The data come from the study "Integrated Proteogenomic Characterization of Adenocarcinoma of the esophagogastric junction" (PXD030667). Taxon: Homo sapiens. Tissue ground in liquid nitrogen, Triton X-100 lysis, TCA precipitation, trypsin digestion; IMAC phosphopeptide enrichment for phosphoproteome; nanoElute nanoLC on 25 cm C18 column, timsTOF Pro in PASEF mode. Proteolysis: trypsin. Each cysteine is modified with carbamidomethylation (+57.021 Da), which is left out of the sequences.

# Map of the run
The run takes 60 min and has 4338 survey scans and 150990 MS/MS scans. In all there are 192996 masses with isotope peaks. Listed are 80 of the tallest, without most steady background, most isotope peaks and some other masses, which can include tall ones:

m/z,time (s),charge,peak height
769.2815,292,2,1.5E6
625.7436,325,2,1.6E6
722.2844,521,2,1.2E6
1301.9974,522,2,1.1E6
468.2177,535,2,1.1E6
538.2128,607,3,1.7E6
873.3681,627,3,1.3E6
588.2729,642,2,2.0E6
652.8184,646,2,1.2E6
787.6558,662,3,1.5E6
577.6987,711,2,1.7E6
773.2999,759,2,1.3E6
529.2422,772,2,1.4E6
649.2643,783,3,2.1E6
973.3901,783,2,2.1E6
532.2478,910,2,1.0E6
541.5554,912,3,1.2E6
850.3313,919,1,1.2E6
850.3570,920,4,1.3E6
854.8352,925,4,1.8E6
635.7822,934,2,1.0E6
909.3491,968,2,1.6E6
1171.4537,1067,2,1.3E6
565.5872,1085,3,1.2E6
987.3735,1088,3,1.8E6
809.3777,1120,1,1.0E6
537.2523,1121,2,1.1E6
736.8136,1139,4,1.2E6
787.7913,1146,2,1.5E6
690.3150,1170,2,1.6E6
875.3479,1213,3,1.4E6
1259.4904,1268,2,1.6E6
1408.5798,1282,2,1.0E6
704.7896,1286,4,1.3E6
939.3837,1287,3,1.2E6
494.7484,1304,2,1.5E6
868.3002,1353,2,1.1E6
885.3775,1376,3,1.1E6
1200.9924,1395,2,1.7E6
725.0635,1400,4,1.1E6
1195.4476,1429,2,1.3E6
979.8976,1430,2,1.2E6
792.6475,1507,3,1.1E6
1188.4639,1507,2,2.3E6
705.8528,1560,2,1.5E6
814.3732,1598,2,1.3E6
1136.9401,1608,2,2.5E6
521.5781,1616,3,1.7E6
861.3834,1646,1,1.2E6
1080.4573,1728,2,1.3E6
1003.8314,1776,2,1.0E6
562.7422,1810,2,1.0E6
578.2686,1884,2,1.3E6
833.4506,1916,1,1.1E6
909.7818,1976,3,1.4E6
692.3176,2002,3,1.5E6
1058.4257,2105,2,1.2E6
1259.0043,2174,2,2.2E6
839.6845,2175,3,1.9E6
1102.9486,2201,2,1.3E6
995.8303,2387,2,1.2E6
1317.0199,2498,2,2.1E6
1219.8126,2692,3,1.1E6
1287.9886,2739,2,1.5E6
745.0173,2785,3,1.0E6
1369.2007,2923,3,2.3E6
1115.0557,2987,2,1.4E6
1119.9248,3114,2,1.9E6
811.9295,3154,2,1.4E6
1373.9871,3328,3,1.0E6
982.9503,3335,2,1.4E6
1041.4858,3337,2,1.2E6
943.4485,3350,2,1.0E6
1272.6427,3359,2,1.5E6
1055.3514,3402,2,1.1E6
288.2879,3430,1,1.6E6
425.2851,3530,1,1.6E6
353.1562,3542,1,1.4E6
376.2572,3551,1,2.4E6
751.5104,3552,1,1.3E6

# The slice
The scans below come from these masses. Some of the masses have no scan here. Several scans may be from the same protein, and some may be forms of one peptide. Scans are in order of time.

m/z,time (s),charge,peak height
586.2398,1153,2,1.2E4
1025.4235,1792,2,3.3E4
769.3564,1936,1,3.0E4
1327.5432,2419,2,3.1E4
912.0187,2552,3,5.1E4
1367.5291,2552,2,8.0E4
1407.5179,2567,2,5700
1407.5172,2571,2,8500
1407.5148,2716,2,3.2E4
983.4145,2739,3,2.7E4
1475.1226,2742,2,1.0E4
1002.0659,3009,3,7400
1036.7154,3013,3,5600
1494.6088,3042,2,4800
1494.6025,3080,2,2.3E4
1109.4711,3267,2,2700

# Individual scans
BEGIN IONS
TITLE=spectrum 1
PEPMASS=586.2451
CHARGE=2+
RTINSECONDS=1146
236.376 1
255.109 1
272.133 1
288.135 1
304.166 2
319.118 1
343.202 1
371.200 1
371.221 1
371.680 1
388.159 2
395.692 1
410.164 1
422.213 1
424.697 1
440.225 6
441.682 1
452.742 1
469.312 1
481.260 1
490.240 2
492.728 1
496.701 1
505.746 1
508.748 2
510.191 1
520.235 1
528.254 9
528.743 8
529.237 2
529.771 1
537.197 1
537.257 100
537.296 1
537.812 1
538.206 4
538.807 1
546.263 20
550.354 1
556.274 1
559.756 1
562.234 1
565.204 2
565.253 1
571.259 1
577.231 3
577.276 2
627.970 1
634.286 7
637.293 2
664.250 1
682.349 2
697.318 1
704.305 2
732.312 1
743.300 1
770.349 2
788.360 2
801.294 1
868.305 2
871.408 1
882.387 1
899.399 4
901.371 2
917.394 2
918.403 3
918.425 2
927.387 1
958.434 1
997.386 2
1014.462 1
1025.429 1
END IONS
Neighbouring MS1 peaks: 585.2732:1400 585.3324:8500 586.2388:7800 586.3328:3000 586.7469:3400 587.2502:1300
Match: RDVS(ph)GSWER, 99%
Ions assigned: y2 +ER (304.166), y3 +W (490.240), y4 +S (577.276), y5 +G (634.286), y6 +S(ph) (801.294), b2 +RD (272.133), b3 +V (371.200), b4 +S(ph) (538.206), b8 (997.386), y7-H2O++ (441.682), y8-H3PO4 (917.394), b2-NH3 (255.109), b4-H3PO4 (440.225), b6-H2O (664.250), b7-H3PO4 (770.349), b8-H3PO4 (899.399), a3 (343.202), prec-H3PO4++ (537.257)

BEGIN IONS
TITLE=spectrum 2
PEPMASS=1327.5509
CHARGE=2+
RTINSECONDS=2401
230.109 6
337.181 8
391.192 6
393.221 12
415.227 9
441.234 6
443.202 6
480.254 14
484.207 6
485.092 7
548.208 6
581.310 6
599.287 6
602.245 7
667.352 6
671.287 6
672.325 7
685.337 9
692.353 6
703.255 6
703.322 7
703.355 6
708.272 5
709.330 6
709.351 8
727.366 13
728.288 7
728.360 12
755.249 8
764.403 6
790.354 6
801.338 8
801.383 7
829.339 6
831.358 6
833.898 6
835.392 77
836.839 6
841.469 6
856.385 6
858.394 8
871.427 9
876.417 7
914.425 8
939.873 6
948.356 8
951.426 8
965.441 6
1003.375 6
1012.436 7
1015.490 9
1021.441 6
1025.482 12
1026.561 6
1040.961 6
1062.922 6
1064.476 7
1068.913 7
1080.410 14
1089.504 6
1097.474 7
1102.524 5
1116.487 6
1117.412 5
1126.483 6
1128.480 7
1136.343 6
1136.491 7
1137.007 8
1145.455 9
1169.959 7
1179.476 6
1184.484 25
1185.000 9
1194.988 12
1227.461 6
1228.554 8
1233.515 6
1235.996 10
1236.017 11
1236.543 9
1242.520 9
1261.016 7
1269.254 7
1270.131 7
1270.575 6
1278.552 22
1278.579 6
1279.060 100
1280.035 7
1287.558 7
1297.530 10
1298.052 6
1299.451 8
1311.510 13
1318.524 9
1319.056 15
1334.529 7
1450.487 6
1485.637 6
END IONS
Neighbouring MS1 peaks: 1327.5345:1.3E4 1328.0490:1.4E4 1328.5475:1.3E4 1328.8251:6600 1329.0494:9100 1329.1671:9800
Match: GQTPLTEGSEDLDGHS(ph)DPEESFAR, 90%
Ions assigned: y3 +FAR (393.221), y4 +S (480.254), y7 +PEE (835.392), y9 +S(ph)D (1117.412), y11 +GH (1311.510), y21++ (1184.484), b7 (727.366), b9 +GS (871.427), b12 +EDL (1228.554), b7-H2O (709.351), b11-H2O (1097.474), prec-H3PO4++ (1278.552), prec-H2O++ (1318.524), prec-NH3++ (1319.056), int. PLTE (441.234)

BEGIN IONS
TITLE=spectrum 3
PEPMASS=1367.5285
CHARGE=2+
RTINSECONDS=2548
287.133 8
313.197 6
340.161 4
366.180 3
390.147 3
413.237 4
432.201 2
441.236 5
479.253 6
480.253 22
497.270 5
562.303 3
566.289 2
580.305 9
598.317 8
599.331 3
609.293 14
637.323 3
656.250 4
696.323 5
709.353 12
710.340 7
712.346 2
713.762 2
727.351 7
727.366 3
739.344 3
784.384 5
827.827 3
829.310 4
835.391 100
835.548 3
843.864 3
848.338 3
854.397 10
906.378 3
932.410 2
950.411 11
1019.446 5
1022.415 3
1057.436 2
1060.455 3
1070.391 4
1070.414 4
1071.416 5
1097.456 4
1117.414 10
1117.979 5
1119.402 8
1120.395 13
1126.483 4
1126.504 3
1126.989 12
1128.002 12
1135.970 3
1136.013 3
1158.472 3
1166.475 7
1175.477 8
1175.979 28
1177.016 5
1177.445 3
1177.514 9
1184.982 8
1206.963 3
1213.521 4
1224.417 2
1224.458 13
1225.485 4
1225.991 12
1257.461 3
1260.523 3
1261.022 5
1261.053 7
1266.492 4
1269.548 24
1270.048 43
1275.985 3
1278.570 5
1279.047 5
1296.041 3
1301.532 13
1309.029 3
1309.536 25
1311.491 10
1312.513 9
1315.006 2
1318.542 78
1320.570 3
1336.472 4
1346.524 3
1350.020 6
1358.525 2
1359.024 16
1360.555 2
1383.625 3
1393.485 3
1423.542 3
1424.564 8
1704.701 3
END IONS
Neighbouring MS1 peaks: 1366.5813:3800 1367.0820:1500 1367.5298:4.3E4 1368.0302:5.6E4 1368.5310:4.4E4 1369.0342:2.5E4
Relative to scan 2, the neutral mass is about 79.96 Da heavier. The peaks in common include scan 2's b7, y4, y7, y9 and y11. Shifted by that mass, divided by the ion's charge: scan 2's y21++ to 1224.458.
Match: GQTPLTEGS(ph)EDLDGHS(ph)DPEESFAR, 99%
Ions assigned: y4 (480.253), y5 +E (609.293), y7 +PE (835.391), y8 +D (950.411), y9 +S(ph) (1117.414), y11 +GH (1311.491), y12++ +D (713.762), y14++ +DL (827.827), y19++ (1119.402), y21++ +PL (1224.458), b3 +GQT (287.133), b5 +PL (497.270), b6 +T (598.317), b7 +E (727.366), b8 +G (784.384), b13 (1423.542), y8-H2O (932.410), y9-H3PO4 (1019.446), y11-H3PO4 (1213.521), y19-H3PO4++ (1070.414), y21-H3PO4++ (1175.477), y22-H3PO4++ (1225.991), b4-H2O (366.180), b5-H2O (479.253), b6-H2O (580.305), b7-H2O (709.353), b7-NH3 (710.340), b11-H3PO4 (1097.456), b11-H2O (1177.445), prec-H3PO4++ (1318.542), prec-H2O++ (1358.525), prec-NH3++ (1359.024), int. TPLT (413.237)

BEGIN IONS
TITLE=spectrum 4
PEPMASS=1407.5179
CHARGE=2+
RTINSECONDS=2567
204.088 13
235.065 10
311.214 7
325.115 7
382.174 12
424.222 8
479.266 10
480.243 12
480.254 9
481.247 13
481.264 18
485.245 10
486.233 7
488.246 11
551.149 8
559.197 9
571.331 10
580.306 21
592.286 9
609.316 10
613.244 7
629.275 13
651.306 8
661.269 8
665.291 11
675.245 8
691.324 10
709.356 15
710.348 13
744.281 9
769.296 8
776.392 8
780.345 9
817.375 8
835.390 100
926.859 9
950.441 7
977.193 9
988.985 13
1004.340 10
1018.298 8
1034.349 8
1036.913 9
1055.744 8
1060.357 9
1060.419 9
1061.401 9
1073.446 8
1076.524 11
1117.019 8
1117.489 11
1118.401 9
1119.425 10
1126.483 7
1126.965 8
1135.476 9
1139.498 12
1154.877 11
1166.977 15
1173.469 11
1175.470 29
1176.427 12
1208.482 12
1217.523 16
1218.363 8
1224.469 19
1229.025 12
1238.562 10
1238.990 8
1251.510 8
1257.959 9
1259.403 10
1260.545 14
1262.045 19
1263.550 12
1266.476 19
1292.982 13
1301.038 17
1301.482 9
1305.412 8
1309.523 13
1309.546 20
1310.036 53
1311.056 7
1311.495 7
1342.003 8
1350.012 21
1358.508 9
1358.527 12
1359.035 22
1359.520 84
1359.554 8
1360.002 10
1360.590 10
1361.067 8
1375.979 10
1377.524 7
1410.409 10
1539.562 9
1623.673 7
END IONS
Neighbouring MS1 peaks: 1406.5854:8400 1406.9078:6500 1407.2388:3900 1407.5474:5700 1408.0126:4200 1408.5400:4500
Relative to scan 3, this peptide measures about 79.98 Da heavier. Shared peaks include scan 3's y4, y7, y11 and y21++.
Match: GQT(ph)PLTEGS(ph)EDLDGHS(ph)DPEESFAR, 65%
Ions assigned: y4 (480.254), y7 +PEE (835.390), y11 (1311.495), y17++ (1004.340), y21++ (1224.469), y7-H2O (817.375), y16-H3PO4++ (926.859), y18-NH3++ (1060.357), y21-H3PO4++ (1175.470), b5-H3PO4 (479.266), b6-H3PO4 (580.306), b7-H3PO4 (709.356), prec-H3PO4++ (1358.527), prec-H3PO4++ isotope (1359.035)

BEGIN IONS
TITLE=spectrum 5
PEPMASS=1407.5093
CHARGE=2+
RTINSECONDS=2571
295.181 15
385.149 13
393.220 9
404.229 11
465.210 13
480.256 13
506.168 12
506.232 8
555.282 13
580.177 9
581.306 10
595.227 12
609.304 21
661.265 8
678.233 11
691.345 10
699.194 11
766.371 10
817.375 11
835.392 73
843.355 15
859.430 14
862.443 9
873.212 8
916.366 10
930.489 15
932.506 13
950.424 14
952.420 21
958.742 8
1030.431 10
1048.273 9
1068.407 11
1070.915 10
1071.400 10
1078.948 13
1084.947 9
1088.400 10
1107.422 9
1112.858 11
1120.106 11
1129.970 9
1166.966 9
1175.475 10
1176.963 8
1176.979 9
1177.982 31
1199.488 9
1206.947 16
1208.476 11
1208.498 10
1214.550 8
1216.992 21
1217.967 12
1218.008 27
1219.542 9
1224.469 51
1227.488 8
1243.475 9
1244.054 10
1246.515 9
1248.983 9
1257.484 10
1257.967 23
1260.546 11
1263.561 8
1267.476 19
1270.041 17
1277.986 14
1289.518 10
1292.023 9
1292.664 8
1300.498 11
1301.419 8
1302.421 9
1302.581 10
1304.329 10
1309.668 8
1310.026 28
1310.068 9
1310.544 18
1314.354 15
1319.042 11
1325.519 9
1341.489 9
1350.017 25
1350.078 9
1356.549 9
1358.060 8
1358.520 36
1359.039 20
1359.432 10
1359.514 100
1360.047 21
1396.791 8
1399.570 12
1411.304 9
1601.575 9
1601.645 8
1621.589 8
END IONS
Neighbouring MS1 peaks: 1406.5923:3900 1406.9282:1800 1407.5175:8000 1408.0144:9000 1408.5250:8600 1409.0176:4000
Relative to scan 3, the neutral mass is about 79.96 Da heavier. Recurring here: that scan's y4, y5, y7, y8 and y21++.
Match: GQT(ph)PLTEGS(ph)EDLDGHS(ph)DPEESFAR, 80%
Ions assigned: y3 +FAR (393.220), y4 +S (480.256), y5 +E (609.304), y7 +PE (835.392), y8 +D (950.424), y21++ (1224.469), y7-H2O (817.375), y15-H3PO4++ (843.355), y21-H3PO4++ (1175.475), b6-NH3 (661.265), b8-H3PO4 (766.371), prec-H3PO4++ (1358.520)

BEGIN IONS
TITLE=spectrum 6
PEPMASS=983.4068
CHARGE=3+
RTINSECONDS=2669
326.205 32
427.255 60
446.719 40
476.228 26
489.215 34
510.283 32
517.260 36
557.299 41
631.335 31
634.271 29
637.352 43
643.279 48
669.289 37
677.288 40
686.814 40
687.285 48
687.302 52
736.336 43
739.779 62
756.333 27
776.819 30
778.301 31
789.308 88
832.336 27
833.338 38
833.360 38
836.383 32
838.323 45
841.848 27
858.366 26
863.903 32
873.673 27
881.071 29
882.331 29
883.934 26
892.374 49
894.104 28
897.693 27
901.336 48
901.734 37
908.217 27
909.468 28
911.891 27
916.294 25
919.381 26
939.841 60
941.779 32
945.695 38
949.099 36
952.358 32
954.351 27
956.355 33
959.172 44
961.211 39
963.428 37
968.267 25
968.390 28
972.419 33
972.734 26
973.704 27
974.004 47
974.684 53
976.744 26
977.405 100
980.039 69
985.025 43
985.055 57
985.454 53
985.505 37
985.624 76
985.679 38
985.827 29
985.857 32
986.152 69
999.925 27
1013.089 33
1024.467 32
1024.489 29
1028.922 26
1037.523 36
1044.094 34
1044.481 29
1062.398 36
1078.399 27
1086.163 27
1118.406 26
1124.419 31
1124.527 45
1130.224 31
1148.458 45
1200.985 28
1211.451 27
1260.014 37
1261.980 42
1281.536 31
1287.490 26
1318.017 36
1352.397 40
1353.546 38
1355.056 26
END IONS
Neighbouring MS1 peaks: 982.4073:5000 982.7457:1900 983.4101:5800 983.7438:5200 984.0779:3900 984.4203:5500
Match: ELAITDS(ph)EHSDAEVSCTDNGTFNLSR, 40% / ELAITDSEHS(ph)DAEVSCTDNGTFNLSR, 25% / ELAIT(ph)DSEHSDAEVSCTDNGTFNLSR, 15%
Ions assigned for the first candidate: y10 (1124.527), y23++ (1318.017), y24++ +A (1353.546), b4 (427.255), b13++ (739.779), b14++ +V (789.308), b23++ (1287.490), y11-NH3++ (634.271), y12-H2O++ (677.288), b5-H2O (510.283), b17-H2O++ (954.351), b19-H3PO4++ (1028.922), prec-H2O+++ (977.405)

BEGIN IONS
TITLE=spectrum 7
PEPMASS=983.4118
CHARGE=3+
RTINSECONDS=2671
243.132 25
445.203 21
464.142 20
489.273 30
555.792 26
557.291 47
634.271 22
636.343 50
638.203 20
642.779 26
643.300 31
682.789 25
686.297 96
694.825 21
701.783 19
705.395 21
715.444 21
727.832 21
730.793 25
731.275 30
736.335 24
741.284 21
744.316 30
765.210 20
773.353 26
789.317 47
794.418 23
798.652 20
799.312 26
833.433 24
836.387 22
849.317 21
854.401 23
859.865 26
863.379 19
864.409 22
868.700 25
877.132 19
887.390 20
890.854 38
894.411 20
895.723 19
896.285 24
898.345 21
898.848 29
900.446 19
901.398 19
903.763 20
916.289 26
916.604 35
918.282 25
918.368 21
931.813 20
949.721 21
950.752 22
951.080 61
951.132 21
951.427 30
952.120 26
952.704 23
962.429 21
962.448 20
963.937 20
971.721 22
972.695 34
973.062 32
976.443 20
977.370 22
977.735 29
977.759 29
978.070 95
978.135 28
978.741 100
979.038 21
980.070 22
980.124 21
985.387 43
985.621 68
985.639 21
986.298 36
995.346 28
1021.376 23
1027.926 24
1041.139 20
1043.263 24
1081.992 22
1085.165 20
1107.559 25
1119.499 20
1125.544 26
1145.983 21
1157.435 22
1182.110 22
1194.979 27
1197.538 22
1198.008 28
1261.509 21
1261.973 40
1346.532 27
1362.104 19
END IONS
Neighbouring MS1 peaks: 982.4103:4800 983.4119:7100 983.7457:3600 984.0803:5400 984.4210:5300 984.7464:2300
Match: ELAIT(ph)DSEHSDAEVSCTDNGTFNLSR, 60% / ELAITDS(ph)EHSDAEVSCTDNGTFNLSR, 15% / ELAITDSEHS(ph)DAEVSCTDNGTFNLSR, 10%
Ions assigned for the first candidate: y4 (489.273), y5 +F (636.343), y7 +GT (794.418), y11++ (642.779), y12++ +S (686.297), b2 +EL (243.132), b14++ (789.317), y11-NH3++ (634.271), prec-H3PO4+++ (950.752), prec-NH3+++ (977.735), prec-H3PO4+++ isotope (951.080), prec-NH3+++ isotope (978.070)

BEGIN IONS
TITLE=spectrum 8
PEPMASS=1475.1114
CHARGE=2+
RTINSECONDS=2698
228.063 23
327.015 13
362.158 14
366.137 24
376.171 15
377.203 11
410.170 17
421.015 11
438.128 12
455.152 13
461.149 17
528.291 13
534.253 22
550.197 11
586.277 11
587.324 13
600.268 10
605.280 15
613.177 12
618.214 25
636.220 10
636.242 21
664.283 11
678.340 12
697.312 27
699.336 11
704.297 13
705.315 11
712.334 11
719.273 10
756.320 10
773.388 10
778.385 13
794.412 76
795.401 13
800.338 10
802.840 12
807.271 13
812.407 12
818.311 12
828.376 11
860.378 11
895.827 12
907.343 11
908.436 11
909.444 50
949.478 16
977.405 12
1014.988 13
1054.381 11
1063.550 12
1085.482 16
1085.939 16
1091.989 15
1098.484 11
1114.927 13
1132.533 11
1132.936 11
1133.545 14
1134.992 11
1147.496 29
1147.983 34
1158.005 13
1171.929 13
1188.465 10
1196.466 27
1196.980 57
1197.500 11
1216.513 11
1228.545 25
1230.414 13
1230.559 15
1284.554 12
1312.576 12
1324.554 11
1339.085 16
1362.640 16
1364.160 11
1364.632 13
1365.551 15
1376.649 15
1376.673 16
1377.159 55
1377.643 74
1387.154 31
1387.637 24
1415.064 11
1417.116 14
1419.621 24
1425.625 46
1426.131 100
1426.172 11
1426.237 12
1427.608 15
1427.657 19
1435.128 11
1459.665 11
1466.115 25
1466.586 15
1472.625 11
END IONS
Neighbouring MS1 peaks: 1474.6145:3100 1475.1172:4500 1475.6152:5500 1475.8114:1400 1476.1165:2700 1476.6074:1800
Match: ELAITDSEHS(ph)DAEVSCTDN(deam)GTFNLSR, 55%
Ions assigned: y7 (794.412), y8 +N(deam) (909.444), b25-H3PO4++ (1339.085), prec-H3PO4++ (1426.131), prec-H2O++ (1466.115), prec-NH3++ (1466.586)

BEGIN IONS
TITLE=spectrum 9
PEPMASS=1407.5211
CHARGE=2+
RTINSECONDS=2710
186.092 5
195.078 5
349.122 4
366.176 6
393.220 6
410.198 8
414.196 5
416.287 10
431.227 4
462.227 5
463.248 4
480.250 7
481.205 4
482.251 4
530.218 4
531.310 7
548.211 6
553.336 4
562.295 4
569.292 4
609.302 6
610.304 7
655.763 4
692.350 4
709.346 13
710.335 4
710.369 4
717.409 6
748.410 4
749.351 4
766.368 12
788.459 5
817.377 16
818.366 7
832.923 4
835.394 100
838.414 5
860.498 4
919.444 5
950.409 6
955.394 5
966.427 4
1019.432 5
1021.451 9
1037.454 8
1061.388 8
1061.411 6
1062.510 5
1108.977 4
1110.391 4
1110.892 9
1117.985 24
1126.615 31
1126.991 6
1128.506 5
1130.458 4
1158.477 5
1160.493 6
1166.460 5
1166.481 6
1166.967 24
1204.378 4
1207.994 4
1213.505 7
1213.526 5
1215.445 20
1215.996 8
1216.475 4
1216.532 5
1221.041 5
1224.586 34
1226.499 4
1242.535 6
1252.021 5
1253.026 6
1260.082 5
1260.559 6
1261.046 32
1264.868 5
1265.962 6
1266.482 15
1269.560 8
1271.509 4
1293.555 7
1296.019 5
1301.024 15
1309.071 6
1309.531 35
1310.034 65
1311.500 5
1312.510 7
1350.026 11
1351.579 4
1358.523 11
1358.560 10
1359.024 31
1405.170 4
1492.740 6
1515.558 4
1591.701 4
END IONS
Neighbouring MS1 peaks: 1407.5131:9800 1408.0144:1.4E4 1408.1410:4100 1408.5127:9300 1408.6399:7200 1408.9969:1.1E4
Compared with scan 3, the neutral mass is about 79.99 Da heavier. Recurring here: scan 3's y4, y5, y7, y8 and y11.
Match: GQTPLT(ph)EGS(ph)EDLDGHS(ph)DPEESFAR, 60% / GQT(ph)PLTEGS(ph)EDLDGHS(ph)DPEESFAR, 15%
Ions assigned for the first candidate: y3 +FAR (393.220), y4 +S (480.250), y5 +E (609.302), y7 +PE (835.394), y8 +D (950.409), y11 +GHS(ph) (1311.500), y7-H2O (817.377), y7-NH3 (818.366), y9-H3PO4 (1019.432), y11-H3PO4 (1213.526), y19-H3PO4++ (1110.391), y21-H3PO4++ (1215.445), y22-H3PO4++ (1265.962), b4-H2O (366.176), b7-H3PO4 (709.346), b8-H3PO4 (766.368), prec-H3PO4++ (1358.523), y19-H3PO4++ isotope (1110.892), y11 isotope (1312.510), prec-H3PO4++ isotope (1359.024)

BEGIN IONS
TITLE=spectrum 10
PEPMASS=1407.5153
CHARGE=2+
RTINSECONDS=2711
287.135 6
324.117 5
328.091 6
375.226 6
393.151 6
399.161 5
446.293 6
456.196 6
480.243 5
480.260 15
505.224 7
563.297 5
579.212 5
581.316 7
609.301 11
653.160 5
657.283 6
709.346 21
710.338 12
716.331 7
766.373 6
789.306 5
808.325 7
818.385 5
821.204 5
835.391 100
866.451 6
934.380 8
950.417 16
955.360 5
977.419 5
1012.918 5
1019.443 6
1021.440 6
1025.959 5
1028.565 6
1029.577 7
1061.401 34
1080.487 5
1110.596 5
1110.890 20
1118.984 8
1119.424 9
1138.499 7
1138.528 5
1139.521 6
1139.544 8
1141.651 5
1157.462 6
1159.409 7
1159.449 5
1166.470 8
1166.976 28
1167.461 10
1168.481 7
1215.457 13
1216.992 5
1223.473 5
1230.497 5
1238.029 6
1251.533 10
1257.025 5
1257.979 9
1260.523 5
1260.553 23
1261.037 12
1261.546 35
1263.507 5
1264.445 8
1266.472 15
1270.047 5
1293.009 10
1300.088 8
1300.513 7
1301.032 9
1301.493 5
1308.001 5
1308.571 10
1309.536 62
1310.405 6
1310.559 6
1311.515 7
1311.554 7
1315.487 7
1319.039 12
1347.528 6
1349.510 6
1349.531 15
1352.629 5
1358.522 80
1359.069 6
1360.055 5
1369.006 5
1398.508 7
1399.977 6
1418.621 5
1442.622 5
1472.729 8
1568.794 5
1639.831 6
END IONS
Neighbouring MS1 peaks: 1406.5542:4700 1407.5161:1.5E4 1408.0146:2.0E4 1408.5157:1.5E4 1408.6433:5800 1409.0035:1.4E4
Against scan 3, this peptide measures about 79.97 Da heavier. The peaks in common include scan 3's b3, y4, y5, y7, y8 and y11. Moved by the same mass, divided by the ion's charge: that scan's y21++ to 1264.445.
Match: GQTPLT(ph)EGS(ph)EDLDGHS(ph)DPEESFAR, 75%
Ions assigned: y4 (480.260), y5 +E (609.301), y7 +PE (835.391), y8 +D (950.417), y11 +GHS(ph) (1311.515), y21++ (1264.445), b3 +GQT (287.135), y9-H3PO4 (1019.443), y17-H3PO4++ (955.360), y21-H3PO4++ (1215.457), b5-NH3 (480.243), b7-H3PO4 (709.346), b7-H2O (789.306), b8-H3PO4 (766.373), prec-H3PO4++ (1358.522), prec-H2O++ (1398.508)

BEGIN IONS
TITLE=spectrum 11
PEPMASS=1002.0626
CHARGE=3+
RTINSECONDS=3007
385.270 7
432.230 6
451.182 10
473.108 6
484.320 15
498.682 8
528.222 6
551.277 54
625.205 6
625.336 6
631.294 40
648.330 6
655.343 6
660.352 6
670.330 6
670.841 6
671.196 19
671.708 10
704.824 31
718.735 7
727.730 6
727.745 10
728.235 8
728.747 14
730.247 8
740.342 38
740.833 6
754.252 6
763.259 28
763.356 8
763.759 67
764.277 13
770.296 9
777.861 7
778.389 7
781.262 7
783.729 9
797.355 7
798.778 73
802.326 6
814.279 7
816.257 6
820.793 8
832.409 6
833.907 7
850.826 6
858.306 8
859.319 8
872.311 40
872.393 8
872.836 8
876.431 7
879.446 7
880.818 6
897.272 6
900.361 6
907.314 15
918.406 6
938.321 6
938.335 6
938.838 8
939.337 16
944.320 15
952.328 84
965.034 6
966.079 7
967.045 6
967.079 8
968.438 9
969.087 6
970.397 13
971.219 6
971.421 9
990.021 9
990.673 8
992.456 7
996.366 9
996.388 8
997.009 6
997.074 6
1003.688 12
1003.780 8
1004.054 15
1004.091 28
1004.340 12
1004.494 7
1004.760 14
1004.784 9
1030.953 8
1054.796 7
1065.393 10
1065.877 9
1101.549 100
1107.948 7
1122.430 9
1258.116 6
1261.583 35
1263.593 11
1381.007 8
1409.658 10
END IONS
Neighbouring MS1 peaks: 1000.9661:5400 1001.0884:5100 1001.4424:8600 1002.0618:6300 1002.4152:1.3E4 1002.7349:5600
Match: AM(ox)DNHS(ph)DSEEELAAFCPQLDDSTVAR, 65% / AM(ox)DNHSDS(ph)EEELAAFCPQLDDSTVAR, 25%
Ions assigned for the first candidate: y6 (648.330), y7 +D (763.356), y8 +L (876.431), y9 +Q (1004.494), y10 +P (1101.549), y10++ (551.277), y11 +C (1261.583), y11++ (631.294), y12++ +F (704.824), y13++ +A (740.342), y15++ +LA (832.409), b11++ (671.196), b12++ +L (727.745), b13++ +A (763.259), b14++ +A (798.778), b15++ +F (872.311), b16++ +C (952.328), b12-H2O++ (718.735), b13-H2O++ (754.252), prec-NH3+++ (996.388)

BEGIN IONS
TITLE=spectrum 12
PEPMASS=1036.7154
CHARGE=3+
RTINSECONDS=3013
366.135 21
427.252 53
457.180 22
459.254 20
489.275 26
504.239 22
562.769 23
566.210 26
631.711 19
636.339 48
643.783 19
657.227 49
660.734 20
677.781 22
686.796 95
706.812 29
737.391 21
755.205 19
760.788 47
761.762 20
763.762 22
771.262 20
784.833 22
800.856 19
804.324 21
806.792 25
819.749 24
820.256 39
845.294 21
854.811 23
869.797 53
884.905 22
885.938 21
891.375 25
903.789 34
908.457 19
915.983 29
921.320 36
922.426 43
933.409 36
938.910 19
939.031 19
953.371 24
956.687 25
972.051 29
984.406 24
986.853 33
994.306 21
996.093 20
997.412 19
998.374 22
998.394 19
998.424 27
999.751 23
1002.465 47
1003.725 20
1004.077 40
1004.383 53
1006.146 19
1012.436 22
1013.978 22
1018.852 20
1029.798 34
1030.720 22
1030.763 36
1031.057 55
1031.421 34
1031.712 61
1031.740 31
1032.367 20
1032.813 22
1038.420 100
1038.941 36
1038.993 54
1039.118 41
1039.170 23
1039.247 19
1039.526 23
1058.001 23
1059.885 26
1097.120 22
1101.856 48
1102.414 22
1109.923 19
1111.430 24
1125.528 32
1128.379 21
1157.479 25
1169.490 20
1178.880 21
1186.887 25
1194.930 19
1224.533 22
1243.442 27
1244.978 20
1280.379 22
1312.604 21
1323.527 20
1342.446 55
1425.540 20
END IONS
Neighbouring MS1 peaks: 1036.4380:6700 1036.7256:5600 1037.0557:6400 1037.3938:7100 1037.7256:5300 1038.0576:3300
Match: ELAITDS(ph)EHS(ph)DAEVS(ph)CTDNGTFNLSR, 15% / ELAITDS(ph)EHSDAEVS(ph)CT(ph)DNGTFNLSR, 10% / ELAIT(ph)DS(ph)EHSDAEVS(ph)CTDNGTFNLSR, 10% / ELAIT(ph)DSEHS(ph)DAEVS(ph)CTDNGTFNLSR, 10%
Ions assigned for the first candidate: y4 (489.275), y5 +F (636.339), y6 +T (737.391), y8 +NG (908.457), y10++ +TD (562.769), b4 (427.252), b10 (1243.442), b15-H2O++ (903.789), prec-H3PO4+++ (1004.077), prec-H2O+++ (1030.720), prec-NH3+++ (1031.057)

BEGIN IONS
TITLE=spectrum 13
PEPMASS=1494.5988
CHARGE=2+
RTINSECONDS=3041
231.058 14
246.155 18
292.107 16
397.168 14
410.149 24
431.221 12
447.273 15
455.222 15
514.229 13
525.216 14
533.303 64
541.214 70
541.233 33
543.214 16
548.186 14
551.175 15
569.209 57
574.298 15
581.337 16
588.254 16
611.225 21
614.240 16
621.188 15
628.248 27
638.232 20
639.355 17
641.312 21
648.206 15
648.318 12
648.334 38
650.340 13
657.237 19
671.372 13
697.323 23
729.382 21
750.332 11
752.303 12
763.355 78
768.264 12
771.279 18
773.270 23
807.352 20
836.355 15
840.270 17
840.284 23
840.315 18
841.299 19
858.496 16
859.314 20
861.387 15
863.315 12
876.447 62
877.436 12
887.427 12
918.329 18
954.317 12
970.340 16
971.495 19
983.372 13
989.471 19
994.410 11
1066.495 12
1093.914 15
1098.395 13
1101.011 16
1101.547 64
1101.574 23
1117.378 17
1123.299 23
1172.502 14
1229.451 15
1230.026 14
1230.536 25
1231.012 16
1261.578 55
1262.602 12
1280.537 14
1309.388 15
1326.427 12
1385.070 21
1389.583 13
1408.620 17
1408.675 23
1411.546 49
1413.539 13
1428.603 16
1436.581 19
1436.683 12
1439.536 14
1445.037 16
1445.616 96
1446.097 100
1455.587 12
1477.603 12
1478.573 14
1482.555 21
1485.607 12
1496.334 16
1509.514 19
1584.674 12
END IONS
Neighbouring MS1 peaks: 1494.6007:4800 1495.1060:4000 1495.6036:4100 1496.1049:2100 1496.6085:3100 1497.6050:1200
Match: AMDNHSDS(ph)EEELAAFCPQLDDSTVAR, 65% / AMDNHS(ph)DSEEELAAFCPQLDDSTVAR, 30%
Ions assigned for the first candidate: y2 +AR (246.155), y5 +STV (533.303), y6 +D (648.334), y7 +D (763.355), y8 +L (876.447), y10 +PQ (1101.547), y11 +C (1261.578), b5 (569.209), b13 (1509.514), y22-H3PO4++ (1230.026), b6-H2O (638.232), b8-H3PO4 (840.284), b13-H3PO4 (1411.546), a5 (541.214), prec-H3PO4++ (1445.616), prec-H2O++ (1485.607), y22-H3PO4++ isotope (1230.536)

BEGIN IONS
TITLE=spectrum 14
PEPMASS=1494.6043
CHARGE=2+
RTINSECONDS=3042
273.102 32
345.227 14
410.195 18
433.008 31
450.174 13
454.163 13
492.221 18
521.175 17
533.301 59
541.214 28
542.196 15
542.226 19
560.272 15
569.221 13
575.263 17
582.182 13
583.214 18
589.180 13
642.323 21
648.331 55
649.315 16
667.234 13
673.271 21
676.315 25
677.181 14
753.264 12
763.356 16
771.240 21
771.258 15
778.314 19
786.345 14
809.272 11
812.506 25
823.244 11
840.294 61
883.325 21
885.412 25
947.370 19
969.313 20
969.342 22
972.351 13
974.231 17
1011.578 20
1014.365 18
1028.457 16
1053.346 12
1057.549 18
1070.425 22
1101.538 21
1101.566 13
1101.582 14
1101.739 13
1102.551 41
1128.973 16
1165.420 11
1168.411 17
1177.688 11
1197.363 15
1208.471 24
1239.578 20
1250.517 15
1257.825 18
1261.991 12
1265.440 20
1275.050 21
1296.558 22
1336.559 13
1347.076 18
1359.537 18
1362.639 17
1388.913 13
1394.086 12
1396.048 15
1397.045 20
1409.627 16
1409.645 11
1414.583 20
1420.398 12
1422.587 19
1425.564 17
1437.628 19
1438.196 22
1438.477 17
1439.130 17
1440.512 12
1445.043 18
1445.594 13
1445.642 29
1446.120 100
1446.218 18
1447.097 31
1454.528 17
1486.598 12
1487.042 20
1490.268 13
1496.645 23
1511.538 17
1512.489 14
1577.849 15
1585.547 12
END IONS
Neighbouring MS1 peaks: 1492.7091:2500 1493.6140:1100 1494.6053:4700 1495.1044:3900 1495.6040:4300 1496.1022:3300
Match: AMDNHSDS(ph)EEELAAFCPQLDDSTVAR, 75% / AMDNHS(ph)DSEEELAAFCPQLDDSTVAR, 15%
Ions assigned for the first candidate: y3 +VAR (345.227), y5 +ST (533.301), y6 +D (648.331), y7 +D (763.356), y10 +PQL (1101.566), b5 (569.221), b7 +SD (771.258), b12 (1438.477), b7-H2O (753.264), b8-H3PO4 (840.294), b9-H3PO4 (969.342), a5 (541.214), prec-H3PO4++ (1445.594)

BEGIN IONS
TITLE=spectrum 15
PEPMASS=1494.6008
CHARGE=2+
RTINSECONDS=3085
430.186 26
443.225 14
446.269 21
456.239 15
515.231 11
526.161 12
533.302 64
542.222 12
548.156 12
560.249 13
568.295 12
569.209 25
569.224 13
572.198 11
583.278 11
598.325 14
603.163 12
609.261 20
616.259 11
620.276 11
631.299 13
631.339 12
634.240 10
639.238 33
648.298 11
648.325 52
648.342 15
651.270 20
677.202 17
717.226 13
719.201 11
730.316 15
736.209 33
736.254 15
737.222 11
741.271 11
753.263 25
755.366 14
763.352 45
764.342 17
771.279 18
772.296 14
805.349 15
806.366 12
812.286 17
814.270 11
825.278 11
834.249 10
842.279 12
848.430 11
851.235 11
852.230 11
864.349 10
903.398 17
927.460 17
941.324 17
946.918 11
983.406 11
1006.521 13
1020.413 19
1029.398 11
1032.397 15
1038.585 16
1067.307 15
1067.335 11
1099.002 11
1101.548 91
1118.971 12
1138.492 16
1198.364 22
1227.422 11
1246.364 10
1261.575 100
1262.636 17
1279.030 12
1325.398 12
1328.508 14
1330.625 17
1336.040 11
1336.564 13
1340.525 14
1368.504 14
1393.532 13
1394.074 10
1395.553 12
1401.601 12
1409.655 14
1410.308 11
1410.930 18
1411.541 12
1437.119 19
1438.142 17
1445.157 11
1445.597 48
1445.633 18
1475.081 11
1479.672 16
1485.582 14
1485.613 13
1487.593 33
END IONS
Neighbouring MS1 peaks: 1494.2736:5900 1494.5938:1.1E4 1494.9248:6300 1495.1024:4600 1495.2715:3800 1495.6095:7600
Match: AMDNHS(ph)DSEEELAAFCPQLDDSTVAR, 90% / AMDNHSDS(ph)EEELAAFCPQLDDSTVAR, 10%
Ions assigned for the first candidate: y4 (446.269), y5 +S (533.302), y6 +D (648.325), y7 +D (763.352), y10 +PQL (1101.548), y11 +C (1261.575), y13 +AF (1479.672), y22++ (1279.030), y23++ +N (1336.040), b5 (569.209), b6 +S(ph) (736.209), b7 +D (851.235), b9 +SE (1067.307), b11 +EE (1325.398), y6-NH3 (631.299), b7-H3PO4 (753.263), b11-H3PO4 (1227.422), b13-H3PO4 (1411.541), prec-H3PO4++ (1445.597), prec-H2O++ (1485.582)

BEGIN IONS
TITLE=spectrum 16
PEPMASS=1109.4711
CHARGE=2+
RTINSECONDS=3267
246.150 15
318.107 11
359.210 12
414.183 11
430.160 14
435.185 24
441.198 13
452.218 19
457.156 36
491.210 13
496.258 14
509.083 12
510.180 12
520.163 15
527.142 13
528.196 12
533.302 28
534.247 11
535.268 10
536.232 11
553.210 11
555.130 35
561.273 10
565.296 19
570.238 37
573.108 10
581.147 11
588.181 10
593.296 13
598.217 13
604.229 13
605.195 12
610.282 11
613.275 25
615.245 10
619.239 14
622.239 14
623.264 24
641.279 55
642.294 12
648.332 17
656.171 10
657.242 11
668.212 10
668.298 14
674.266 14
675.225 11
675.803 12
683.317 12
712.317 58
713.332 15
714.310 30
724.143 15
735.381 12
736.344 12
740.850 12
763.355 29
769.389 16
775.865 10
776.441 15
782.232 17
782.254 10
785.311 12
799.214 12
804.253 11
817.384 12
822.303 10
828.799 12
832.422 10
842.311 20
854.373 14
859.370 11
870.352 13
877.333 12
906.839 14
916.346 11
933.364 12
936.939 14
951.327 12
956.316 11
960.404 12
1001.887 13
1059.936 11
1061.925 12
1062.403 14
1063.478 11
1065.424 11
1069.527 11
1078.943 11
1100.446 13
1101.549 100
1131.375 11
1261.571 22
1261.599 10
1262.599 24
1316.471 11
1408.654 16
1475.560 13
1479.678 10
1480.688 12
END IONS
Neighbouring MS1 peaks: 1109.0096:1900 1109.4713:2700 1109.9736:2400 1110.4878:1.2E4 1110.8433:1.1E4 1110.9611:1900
Compared with scan 15, this peptide measures about 770.26 Da lighter. Shared peaks include scan 15's y5, y6, y7, y10, y11 and y13. Shifted by that mass: scan 15's b11 to 555.130 (b4 here).
Match: S(ph)EEELAAFCPQLDDSTVAR, 99%
Ions assigned: y5 (533.302), y6 +D (648.332), y7 +D (763.355), y10 +PQL (1101.549), y11 +C (1261.571), y12 +F (1408.654), y13 +A (1479.678), y14++ +A (775.865), y15++ +L (832.422), b4 (555.130), b5 +L (668.212), b4-H3PO4 (457.156), b5-H3PO4 (570.238), b6-H3PO4 (641.279), b7-H3PO4 (712.317), b8-H3PO4 (859.370), prec-H2O++ (1100.446), y13 isotope (1480.688)

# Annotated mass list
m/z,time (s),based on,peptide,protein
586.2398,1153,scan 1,RDVS(ph)GSWER,RETREG3
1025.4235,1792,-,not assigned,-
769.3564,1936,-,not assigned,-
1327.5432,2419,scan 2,GQTPLTEGSEDLDGHS(ph)DPEESFAR,RETREG3
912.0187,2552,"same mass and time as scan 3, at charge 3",GQTPLTEGS(ph)EDLDGHS(ph)DPEESFAR,RETREG3
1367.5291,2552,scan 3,GQTPLTEGS(ph)EDLDGHS(ph)DPEESFAR,RETREG3
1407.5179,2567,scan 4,GQT(ph)PLTEGS(ph)EDLDGHS(ph)DPEESFAR (uncertain),"RETREG3, if the peptide is right"
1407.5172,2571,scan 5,GQT(ph)PLTEGS(ph)EDLDGHS(ph)DPEESFAR (uncertain),"RETREG3, if the peptide is right"
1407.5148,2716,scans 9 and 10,GQTPLT(ph)EGS(ph)EDLDGHS(ph)DPEESFAR (uncertain),"RETREG3, if the peptide is right"
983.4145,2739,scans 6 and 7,ELAIT(ph)DSEHSDAEVSCTDNGTFNLSR (site uncertain),RETREG3
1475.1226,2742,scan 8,ELAITDSEHS(ph)DAEVSCTDN(deam)GTFNLSR (uncertain),"RETREG3, if the peptide is right"
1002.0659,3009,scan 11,AM(ox)DNHS(ph)DSEEELAAFCPQLDDSTVAR (site uncertain),RETREG3
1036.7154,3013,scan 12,ELAITDS(ph)EHS(ph)DAEVS(ph)CTDNGTFNLSR (only a guess),"RETREG3, if the peptide is right"
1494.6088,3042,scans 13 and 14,AMDNHSDS(ph)EEELAAFCPQLDDSTVAR (site uncertain),RETREG3
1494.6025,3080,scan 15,AMDNHS(ph)DSEEELAAFCPQLDDSTVAR (site uncertain),RETREG3
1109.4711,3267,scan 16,S(ph)EEELAAFCPQLDDSTVAR,RETREG3

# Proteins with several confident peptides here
- Scans 1, 2, 3, 6, 7, 11, 13, 14, 15 and 16: 5 peptides of Reticulophagy regulator 3 (RETREG3, Q86VR2). These scans cover residues 23-31 and 253-328 of its 466 residues. Scans 4, 5, 8, 9, 10 and 12 may belong here too.